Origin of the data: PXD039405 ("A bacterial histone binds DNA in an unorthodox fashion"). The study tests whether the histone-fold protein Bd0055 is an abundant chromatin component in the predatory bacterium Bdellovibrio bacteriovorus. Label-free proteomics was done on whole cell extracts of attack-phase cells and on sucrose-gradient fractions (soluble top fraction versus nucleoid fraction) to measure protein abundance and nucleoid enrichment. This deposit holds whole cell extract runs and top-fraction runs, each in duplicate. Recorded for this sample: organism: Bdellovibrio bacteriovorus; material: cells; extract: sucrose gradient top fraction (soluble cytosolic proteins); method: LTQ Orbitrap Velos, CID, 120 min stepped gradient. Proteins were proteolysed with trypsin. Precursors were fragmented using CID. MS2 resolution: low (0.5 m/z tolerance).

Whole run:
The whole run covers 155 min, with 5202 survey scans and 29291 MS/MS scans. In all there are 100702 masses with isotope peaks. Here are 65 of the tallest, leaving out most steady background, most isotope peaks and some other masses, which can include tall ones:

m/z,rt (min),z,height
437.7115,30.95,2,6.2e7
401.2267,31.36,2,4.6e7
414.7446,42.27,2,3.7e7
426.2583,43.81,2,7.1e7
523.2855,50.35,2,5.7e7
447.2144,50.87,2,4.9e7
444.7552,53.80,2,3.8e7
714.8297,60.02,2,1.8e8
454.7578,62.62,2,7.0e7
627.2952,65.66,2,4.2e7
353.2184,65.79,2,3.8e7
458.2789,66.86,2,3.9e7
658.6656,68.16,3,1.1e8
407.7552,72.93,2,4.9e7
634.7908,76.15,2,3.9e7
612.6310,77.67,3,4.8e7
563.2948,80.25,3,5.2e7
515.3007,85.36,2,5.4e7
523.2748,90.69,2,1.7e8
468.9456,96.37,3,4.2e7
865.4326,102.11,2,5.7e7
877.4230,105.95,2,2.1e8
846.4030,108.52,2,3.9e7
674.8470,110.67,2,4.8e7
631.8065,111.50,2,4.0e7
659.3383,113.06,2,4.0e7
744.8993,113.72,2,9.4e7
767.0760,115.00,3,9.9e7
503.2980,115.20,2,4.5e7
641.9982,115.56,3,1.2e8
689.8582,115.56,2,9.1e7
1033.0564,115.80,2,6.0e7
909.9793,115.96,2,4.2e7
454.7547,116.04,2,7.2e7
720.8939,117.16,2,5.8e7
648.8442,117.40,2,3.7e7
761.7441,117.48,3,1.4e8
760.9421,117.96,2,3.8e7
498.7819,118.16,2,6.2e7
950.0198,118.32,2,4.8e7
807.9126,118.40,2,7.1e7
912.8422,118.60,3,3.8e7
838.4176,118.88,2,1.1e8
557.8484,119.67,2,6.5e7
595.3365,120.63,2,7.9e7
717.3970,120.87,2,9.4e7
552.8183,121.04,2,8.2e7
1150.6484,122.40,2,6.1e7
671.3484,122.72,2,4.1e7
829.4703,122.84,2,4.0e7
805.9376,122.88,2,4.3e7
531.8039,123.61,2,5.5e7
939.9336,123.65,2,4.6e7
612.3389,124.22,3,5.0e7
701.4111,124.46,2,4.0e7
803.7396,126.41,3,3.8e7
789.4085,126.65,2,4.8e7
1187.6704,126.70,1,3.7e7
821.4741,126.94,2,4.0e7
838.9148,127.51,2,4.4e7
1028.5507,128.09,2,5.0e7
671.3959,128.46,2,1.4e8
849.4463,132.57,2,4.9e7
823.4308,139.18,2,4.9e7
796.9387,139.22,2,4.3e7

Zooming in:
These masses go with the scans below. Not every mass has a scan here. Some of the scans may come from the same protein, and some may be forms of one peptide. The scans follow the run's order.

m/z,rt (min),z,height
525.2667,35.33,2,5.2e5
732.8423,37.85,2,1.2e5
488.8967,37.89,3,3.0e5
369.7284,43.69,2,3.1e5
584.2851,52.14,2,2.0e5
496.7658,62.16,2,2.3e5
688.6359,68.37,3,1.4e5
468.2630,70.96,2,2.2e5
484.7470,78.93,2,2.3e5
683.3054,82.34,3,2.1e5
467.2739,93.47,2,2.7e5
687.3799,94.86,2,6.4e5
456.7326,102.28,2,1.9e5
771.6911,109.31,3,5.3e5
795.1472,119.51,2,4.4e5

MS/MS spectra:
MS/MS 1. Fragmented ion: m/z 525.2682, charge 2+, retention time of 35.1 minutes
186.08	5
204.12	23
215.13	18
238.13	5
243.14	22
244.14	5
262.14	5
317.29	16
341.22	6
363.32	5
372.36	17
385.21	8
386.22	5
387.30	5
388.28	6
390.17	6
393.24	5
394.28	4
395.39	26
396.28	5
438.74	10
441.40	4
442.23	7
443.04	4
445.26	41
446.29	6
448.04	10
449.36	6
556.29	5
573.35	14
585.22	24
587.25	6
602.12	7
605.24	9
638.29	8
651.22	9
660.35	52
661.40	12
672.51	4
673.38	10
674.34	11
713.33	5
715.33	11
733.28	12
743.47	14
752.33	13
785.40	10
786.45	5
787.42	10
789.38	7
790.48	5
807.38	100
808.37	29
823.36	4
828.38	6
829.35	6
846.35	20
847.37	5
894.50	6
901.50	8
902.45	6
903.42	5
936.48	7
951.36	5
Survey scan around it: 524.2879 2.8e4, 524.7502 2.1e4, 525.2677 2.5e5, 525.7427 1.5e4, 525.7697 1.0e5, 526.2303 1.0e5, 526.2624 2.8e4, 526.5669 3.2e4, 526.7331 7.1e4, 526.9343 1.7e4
Top candidate: LEM[Oxidation]SQGAIGK (almost certain)
Protein: Arginine--tRNA ligase (argS, Q6MLI2)
Marked peaks: 186.08 y2-H2O | 204.12 y2 | 215.13 a2 | 243.14 b2 | 317.29 y3 | 388.28 y4 | 390.17 b3 | 445.26 y5 | 446.29 y5 isotope | 556.29 y6-NH3 | 573.35 y6 | 587.25 b5-H2O | 605.24 b5 | 660.35 y7 | 661.40 y7 isotope | 715.33 b7-H2O | 733.28 b7 | 789.38 y8-H2O | 807.38 y8 | 808.37 y8 isotope | 828.38 b8-H2O | 846.35 b8 | 847.37 b8 isotope | 903.42 b9 | 936.48 y9

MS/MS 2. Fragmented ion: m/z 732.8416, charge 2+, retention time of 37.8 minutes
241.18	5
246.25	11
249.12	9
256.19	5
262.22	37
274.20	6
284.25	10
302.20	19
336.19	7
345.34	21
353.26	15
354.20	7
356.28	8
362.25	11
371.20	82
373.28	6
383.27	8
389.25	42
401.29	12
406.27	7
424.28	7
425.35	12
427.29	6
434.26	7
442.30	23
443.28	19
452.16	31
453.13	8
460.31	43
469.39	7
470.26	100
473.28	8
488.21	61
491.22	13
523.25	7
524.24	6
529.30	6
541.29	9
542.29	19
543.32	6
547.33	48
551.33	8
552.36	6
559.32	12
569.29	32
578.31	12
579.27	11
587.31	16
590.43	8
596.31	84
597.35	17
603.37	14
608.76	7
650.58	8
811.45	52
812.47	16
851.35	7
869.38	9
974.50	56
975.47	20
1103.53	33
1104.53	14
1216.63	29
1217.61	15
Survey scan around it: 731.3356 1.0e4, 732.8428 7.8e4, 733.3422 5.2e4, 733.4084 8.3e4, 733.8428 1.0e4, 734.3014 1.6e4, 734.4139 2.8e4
Top candidate: TM[Oxidation]IEYSQPNTHK (almost certain)
Protein: Arginine--tRNA ligase (argS, Q6MLI2)
Marked peaks: 249.12 b2 | 284.25 y2 | 362.25 b3 | 406.27 y7++ | 473.28 b4-H2O | 488.21 y8++ | 491.22 b4 | 578.31 y5-H2O | 596.31 y5 | 597.35 y5 isotope | 608.76 y10++ | 811.45 y7 | 812.47 y7 isotope | 851.35 b7-H2O | 869.38 b7 | 974.50 y8 | 975.47 y8 isotope | 1103.53 y9 | 1104.53 y9 isotope | 1216.63 y10 | 1217.61 y10 isotope

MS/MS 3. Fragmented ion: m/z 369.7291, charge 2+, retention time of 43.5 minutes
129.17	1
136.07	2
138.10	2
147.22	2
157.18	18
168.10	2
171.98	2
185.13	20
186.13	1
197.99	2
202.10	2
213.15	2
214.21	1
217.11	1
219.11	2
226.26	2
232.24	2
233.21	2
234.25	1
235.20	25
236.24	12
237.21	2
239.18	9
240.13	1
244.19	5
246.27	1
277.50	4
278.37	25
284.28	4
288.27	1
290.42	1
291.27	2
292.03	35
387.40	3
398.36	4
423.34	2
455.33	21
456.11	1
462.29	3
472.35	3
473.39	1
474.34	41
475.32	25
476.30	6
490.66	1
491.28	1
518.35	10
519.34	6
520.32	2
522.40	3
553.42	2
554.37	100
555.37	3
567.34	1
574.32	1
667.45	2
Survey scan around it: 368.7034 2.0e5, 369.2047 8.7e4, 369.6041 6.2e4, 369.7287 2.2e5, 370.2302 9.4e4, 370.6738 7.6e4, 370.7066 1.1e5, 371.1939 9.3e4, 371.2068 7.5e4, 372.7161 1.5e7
Top candidate: ALVNPPK (almost certain)
Protein: Arginine--tRNA ligase (argS, Q6MLI2)
Marked peaks: 157.18 a2 | 185.13 b2 | 226.26 y2-H2O | 244.19 y2 | 284.28 b3 | 398.36 b4 | 455.33 y4 | 554.37 y5 | 555.37 y5 isotope

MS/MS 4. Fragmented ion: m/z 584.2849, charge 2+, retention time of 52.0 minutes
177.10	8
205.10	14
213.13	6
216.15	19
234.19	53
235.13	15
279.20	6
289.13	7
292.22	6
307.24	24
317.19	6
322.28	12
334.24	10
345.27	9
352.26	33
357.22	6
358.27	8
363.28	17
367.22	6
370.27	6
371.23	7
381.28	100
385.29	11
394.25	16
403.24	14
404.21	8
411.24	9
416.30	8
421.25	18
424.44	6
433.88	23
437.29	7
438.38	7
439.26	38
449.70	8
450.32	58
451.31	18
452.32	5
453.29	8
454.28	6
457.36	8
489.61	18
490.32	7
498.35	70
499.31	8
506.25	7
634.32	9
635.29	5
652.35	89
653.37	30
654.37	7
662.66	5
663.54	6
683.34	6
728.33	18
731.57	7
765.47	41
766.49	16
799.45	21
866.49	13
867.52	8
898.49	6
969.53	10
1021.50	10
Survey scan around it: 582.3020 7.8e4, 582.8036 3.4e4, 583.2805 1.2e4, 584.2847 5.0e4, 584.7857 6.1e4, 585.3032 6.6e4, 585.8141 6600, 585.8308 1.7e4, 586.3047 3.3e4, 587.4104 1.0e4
Top candidate: GDETLSDFRK (highly likely)
Protein: Probable phosphoglycerate mutase (Bd1254, Q6MNJ9)
Marked peaks: 385.29 b4-H2O | 403.24 b4 | 433.88 y7++ | 450.32 y3 | 451.31 y3 isotope | 498.35 y8++ | 634.32 y5-H2O | 652.35 y5 | 653.37 y5 isotope | 765.47 y6 | 766.49 y6 isotope | 866.49 y7 | 867.52 y7 isotope | 1021.50 b9

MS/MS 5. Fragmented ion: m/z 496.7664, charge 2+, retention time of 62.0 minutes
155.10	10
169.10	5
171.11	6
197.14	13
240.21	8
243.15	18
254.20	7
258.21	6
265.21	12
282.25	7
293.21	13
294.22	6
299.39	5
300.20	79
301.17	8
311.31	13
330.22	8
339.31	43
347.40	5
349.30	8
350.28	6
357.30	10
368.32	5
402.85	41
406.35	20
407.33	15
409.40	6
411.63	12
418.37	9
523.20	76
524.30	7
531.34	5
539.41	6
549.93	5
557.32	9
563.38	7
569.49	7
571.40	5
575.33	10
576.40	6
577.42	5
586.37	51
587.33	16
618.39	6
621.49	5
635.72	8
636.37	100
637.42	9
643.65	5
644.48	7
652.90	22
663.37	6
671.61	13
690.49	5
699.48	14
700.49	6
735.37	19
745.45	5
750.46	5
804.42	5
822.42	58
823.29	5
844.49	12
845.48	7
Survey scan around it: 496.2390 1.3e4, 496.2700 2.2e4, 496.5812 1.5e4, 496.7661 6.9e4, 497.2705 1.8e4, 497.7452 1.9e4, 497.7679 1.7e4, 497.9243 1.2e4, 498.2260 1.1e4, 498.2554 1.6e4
Top candidate: GLSVLSSSDK (almost certain)
Protein: Mevalonate kinase (Bd1628, Q6MMK0)
Marked peaks: 171.11 b2 | 240.21 b3-H2O | 258.21 b3 | 339.31 b4-H2O | 349.30 y3 | 357.30 b4 | 368.32 y7++ | 402.85 y8-H2O++ | 411.63 y8++ | 523.20 y5 | 524.30 y5 isotope | 539.41 b6-H2O | 557.32 b6 | 618.39 y6-H2O | 636.37 y6 | 637.42 y6 isotope | 644.48 b7 | 735.37 y7 | 804.42 y8-H2O | 822.42 y8 | 823.29 y8 isotope

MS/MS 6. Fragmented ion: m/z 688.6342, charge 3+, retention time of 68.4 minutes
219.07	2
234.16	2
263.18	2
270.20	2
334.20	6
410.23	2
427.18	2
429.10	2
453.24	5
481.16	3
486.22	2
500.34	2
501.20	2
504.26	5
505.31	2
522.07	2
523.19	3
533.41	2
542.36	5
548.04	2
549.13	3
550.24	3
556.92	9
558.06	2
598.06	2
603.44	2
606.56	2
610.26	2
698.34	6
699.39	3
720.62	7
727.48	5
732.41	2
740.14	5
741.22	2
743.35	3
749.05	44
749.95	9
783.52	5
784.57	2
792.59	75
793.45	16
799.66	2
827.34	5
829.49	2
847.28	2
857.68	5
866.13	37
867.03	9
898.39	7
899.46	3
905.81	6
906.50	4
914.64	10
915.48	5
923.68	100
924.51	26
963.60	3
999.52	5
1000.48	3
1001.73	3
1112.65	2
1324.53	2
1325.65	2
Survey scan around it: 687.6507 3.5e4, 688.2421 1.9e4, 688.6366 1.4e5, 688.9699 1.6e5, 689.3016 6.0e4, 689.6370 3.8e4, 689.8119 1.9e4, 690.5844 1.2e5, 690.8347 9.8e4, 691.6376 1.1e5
Top candidate: AM[Oxidation]DFSGDPDLTAEGHAQASK (almost certain)
Protein: Probable phosphoglycerate mutase (Bd1254, Q6MNJ9)
Marked peaks: 219.07 b2 | 234.16 y2 | 481.16 b4 | 504.26 y5 | 505.31 y5 isotope | 533.41 b10++ | 556.92 y11++ | 698.34 y7 | 699.39 y7 isotope | 740.14 b7 | 741.22 b7 isotope | 749.05 y15++ | 792.59 y16++ | 827.34 y8 | 866.13 y17++ | 898.39 y9 | 899.46 y9 isotope | 914.64 y18-H2O++ | 923.68 y18++ | 999.52 y10 | 1000.48 y10 isotope | 1112.65 y11

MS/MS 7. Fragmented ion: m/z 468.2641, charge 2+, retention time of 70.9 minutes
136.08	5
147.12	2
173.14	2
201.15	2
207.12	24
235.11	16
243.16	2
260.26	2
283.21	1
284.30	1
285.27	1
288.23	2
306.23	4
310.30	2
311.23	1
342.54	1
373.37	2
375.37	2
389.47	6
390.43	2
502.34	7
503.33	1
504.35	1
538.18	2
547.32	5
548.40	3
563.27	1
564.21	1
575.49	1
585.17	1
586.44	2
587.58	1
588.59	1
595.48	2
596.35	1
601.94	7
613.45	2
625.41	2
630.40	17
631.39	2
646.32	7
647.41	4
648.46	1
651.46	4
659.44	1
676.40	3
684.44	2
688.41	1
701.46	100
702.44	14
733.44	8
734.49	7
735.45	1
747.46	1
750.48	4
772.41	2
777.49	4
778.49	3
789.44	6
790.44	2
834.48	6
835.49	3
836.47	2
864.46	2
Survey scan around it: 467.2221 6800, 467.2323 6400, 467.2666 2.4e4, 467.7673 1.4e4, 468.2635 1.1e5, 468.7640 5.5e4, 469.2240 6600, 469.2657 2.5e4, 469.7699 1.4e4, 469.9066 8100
Top candidate: AYAQELLK (almost certain)
Protein: Mevalonate kinase (Bd1628, Q6MMK0)
Marked peaks: 136.08 imm. Y | 147.12 y1 | 207.12 a2 | 235.11 b2 | 260.26 y2 | 288.23 b3-H2O | 306.23 b3 | 502.34 y4 | 503.33 y4 isotope | 630.40 y5 | 631.39 y5 isotope | 676.40 b6 | 701.46 y6 | 702.44 y6 isotope | 789.44 b7 | 790.44 b7 isotope | 864.46 y7

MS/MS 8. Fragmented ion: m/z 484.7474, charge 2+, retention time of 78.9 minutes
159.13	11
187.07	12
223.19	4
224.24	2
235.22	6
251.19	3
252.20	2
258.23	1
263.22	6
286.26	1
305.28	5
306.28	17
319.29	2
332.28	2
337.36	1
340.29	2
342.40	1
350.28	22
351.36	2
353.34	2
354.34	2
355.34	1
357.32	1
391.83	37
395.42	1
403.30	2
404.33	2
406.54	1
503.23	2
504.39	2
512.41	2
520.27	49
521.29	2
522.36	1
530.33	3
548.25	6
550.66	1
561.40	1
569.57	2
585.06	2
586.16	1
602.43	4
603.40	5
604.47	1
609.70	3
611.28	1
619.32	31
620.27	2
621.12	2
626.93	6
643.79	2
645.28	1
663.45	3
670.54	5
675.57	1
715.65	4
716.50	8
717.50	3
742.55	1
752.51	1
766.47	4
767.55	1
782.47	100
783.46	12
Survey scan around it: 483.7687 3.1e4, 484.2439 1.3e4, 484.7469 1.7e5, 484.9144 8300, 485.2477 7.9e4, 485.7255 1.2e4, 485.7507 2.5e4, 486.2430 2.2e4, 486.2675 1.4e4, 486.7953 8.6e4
Top candidate: SVYVVDMR (almost certain)
Protein: Arginine--tRNA ligase (argS, Q6MLI2)
Marked peaks: 159.13 a2 | 187.07 b2 | 306.28 y2 | 332.28 b3-H2O | 350.28 b3 | 351.36 b3 isotope | 391.83 y6++ | 403.30 y3-H2O | 520.27 y4 | 521.29 y4 isotope | 530.33 b5-H2O | 548.25 b5 | 602.43 y5-NH3 | 619.32 y5 | 620.27 y5 isotope | 663.45 b6 | 766.47 a7 | 782.47 y6 | 783.46 y6 isotope

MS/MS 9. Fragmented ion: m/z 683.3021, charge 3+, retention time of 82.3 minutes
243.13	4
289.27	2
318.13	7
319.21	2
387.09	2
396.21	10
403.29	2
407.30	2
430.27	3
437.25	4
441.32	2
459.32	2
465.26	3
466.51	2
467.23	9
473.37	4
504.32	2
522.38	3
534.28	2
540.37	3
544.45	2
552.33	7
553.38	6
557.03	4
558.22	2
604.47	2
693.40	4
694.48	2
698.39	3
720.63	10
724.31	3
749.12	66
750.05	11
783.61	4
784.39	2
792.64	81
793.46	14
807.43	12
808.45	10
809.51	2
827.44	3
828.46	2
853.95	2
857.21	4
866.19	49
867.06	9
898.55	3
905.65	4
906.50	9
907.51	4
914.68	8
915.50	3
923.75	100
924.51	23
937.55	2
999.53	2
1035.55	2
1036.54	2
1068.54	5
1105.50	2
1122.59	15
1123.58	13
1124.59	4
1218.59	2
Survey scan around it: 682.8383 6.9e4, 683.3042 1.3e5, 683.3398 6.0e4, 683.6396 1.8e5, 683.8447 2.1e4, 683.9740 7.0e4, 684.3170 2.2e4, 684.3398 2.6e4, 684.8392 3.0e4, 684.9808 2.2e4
Against scan 6, the neutral mass is about 16.00 Da lighter. The peaks in common include that scan's y8, y9, y10, y11++, y15++, y16++, y17++ and y18++. Moved by the same mass: that scan's b4 to 465.26, b7 to 724.31.
Top candidate: AMDFSGDPDLTAEGHAQASK (almost certain)
Protein: Probable phosphoglycerate mutase (Bd1254, Q6MNJ9)
Marked peaks: 318.13 b3 | 465.26 b4 | 534.28 b5-H2O | 552.33 b5 | 557.03 y11++ | 698.39 y7 | 720.63 y14++ | 724.31 b7 | 749.12 y15++ | 792.64 y16++ | 827.44 y8 | 828.46 y8 isotope | 866.19 y17++ | 898.55 y9 | 923.75 y18++ | 999.53 y10

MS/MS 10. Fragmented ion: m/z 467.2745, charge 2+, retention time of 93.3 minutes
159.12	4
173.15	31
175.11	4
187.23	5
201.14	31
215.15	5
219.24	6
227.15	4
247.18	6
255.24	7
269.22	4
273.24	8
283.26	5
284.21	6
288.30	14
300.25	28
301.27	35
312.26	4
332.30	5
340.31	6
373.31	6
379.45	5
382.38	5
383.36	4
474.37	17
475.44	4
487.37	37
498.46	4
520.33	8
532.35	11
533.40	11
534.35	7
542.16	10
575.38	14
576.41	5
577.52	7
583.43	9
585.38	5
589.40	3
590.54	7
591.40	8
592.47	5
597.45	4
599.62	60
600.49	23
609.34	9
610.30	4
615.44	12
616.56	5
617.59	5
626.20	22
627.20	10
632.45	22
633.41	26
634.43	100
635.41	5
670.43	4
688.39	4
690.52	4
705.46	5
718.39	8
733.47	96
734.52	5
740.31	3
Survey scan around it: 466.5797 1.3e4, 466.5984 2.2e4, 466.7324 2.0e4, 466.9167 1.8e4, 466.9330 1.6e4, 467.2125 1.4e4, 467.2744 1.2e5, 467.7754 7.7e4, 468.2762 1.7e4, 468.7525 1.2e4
Top candidate: SLVFSVPGK (almost certain)
Protein: Mevalonate kinase (Bd1628, Q6MMK0)
Marked peaks: 173.15 a2 | 201.14 b2 | 284.21 y3-NH3 | 300.25 b3 | 301.27 y3 | 487.37 y5 | 534.35 b5 | 615.44 b6-H2O | 616.56 b6-H2O isotope | 633.41 b6 | 634.43 y6 | 635.41 y6 isotope | 733.47 y7 | 734.52 y7 isotope

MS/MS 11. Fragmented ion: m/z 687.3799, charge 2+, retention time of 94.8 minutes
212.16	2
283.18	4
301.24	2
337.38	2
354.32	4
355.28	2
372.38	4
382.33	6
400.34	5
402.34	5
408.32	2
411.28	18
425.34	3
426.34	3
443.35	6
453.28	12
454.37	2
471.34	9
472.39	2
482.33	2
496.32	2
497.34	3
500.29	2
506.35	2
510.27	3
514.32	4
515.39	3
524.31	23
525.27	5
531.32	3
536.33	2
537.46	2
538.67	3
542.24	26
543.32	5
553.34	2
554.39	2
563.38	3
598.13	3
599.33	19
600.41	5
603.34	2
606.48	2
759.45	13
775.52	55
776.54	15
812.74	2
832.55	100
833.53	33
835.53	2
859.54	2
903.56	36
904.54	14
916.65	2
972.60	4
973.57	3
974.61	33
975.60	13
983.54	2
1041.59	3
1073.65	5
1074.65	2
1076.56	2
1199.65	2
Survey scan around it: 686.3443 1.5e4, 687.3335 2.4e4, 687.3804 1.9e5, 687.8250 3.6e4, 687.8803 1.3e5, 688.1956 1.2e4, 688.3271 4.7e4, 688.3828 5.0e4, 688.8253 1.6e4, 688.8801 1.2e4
Top candidate: GATAVAAGPYINIR (almost certain)
Protein: Arginine--tRNA ligase (argS, Q6MLI2)
Marked peaks: 212.16 b3-H2O | 283.18 b4-H2O | 301.24 b4 | 372.38 a5 | 382.33 b5-H2O | 400.34 b5 | 402.34 y3 | 443.35 a6 | 453.28 b6-H2O | 454.37 b6-H2O isotope | 471.34 b6 | 472.39 b6 isotope | 497.34 y4-H2O | 514.32 a7 | 515.39 y4 | 524.31 b7-H2O | 525.27 b7-H2O isotope | 542.24 b7 | 543.32 b7 isotope | 599.33 b8 | 600.41 b8 isotope | 775.52 y6 | 776.54 y6 isotope | 832.55 y7 | 833.53 y7 isotope | 859.54 b10 | 903.56 y8 | 904.54 y8 isotope | 972.60 b11 | 973.57 b11 isotope | 974.61 y9 | 975.60 y9 isotope | 1073.65 y10 | 1074.65 y10 isotope | 1199.65 b13

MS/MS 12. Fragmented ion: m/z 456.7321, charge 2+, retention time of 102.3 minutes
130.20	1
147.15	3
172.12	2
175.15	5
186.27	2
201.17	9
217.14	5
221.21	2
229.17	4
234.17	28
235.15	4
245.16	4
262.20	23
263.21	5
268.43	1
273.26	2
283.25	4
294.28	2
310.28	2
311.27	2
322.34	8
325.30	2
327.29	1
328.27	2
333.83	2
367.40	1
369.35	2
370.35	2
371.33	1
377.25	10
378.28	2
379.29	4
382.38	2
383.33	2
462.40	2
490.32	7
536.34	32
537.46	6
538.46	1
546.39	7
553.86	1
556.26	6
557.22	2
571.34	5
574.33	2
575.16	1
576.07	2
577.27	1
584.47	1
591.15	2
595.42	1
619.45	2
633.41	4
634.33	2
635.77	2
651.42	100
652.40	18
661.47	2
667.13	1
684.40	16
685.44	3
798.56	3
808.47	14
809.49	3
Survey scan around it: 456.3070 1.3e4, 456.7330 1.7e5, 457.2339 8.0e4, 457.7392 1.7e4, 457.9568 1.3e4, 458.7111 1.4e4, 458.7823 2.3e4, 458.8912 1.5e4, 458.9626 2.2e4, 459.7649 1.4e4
Top candidate: NFDITFR (almost certain)
Protein: Mevalonate kinase (Bd1628, Q6MMK0)
Marked peaks: 175.15 y1 | 234.17 a2 | 245.16 b2-NH3 | 262.20 b2 | 322.34 y2 | 377.25 b3 | 378.28 b3 isotope | 490.32 b4 | 536.34 y4 | 537.46 y4 isotope | 574.33 b5-NH3 | 633.41 y5-H2O | 634.33 y5-H2O isotope | 651.42 y5 | 652.40 y5 isotope | 798.56 y6

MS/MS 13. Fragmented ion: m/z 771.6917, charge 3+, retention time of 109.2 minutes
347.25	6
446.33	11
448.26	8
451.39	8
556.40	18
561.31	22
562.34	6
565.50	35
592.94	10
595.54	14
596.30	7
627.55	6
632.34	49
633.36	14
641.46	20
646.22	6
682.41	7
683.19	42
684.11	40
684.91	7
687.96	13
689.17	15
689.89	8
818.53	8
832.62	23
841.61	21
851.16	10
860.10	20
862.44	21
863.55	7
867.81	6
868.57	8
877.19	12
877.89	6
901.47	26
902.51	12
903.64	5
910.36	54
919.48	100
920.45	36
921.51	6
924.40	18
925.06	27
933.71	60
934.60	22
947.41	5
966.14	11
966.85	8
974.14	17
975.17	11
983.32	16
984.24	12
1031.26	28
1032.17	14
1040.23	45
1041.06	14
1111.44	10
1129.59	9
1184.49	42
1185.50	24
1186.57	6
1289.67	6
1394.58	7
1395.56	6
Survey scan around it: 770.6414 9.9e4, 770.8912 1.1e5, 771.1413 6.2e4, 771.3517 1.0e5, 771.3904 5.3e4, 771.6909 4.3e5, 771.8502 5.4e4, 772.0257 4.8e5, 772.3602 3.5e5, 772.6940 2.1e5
Top candidate: SFNVFYHEC[Carbamidomethyl]PIGTEADVATR (almost certain)
Protein: Arginine--tRNA ligase (argS, Q6MLI2)
Marked peaks: 347.25 y3 | 446.33 y4 | 448.26 b4 | 556.40 y11-H2O++ | 561.31 y5 | 562.34 y5 isotope | 565.50 y11++ | 592.94 b9++ | 632.34 y6 | 633.36 y6 isotope | 641.46 b10++ | 841.61 b14++ | 860.10 y15++ | 862.44 y8 | 863.55 y8 isotope | 867.81 b15-H2O++ | 877.19 b15++ | 901.47 y9-H2O | 902.51 y9-H2O isotope | 919.48 y9 | 920.45 y9 isotope | 924.40 y16-H2O++ | 933.71 y16++ | 974.14 y17-H2O++ | 983.32 y17++ | 1040.23 y18++ | 1129.59 y11 | 1184.49 b9 | 1185.50 b9 isotope | 1289.67 y12 | 1394.58 b11 | 1395.56 b11 isotope

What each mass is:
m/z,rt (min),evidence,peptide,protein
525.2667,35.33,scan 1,LEM[Oxidation]SQGAIGK,argS
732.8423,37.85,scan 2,TM[Oxidation]IEYSQPNTHK,argS
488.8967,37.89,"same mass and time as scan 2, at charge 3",TM[Oxidation]IEYSQPNTHK,argS
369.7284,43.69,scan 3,ALVNPPK,argS
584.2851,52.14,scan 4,GDETLSDFRK,Probable phosphoglycerate mutase (Q6MNJ9)
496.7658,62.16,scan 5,GLSVLSSSDK,Mevalonate kinase (Q6MMK0)
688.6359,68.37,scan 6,AM[Oxidation]DFSGDPDLTAEGHAQASK,Probable phosphoglycerate mutase (Q6MNJ9)
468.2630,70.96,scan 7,AYAQELLK,Mevalonate kinase (Q6MMK0)
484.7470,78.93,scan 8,SVYVVDMR,argS
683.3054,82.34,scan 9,AMDFSGDPDLTAEGHAQASK,Probable phosphoglycerate mutase (Q6MNJ9)
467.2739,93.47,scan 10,SLVFSVPGK,Mevalonate kinase (Q6MMK0)
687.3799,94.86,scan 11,GATAVAAGPYINIR,argS
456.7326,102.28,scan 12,NFDITFR,Mevalonate kinase (Q6MMK0)
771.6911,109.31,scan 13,SFNVFYHEC[Carbamidomethyl]PIGTEADVATR,argS
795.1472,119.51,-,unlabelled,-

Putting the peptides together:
- Scans 1, 2, 3, 8, 11 and 13: 6 peptides of Arginine--tRNA ligase (argS, Q6MLI2). These scans cover residues 36-42, 76-89, 120-131, 288-297, 338-345 and 532-551 of its 580 residues.
- Scans 4, 6 and 9: 2 peptides of Probable phosphoglycerate mutase (Bd1254, Q6MNJ9). These scans cover residues 12-31 and 81-90 of its 163 residues.
- Scans 5, 7, 10 and 12: 4 peptides of Mevalonate kinase (Bd1628, Q6MMK0). These scans cover residues 2-10, 67-73, 217-224 and 279-288 of its 299 residues.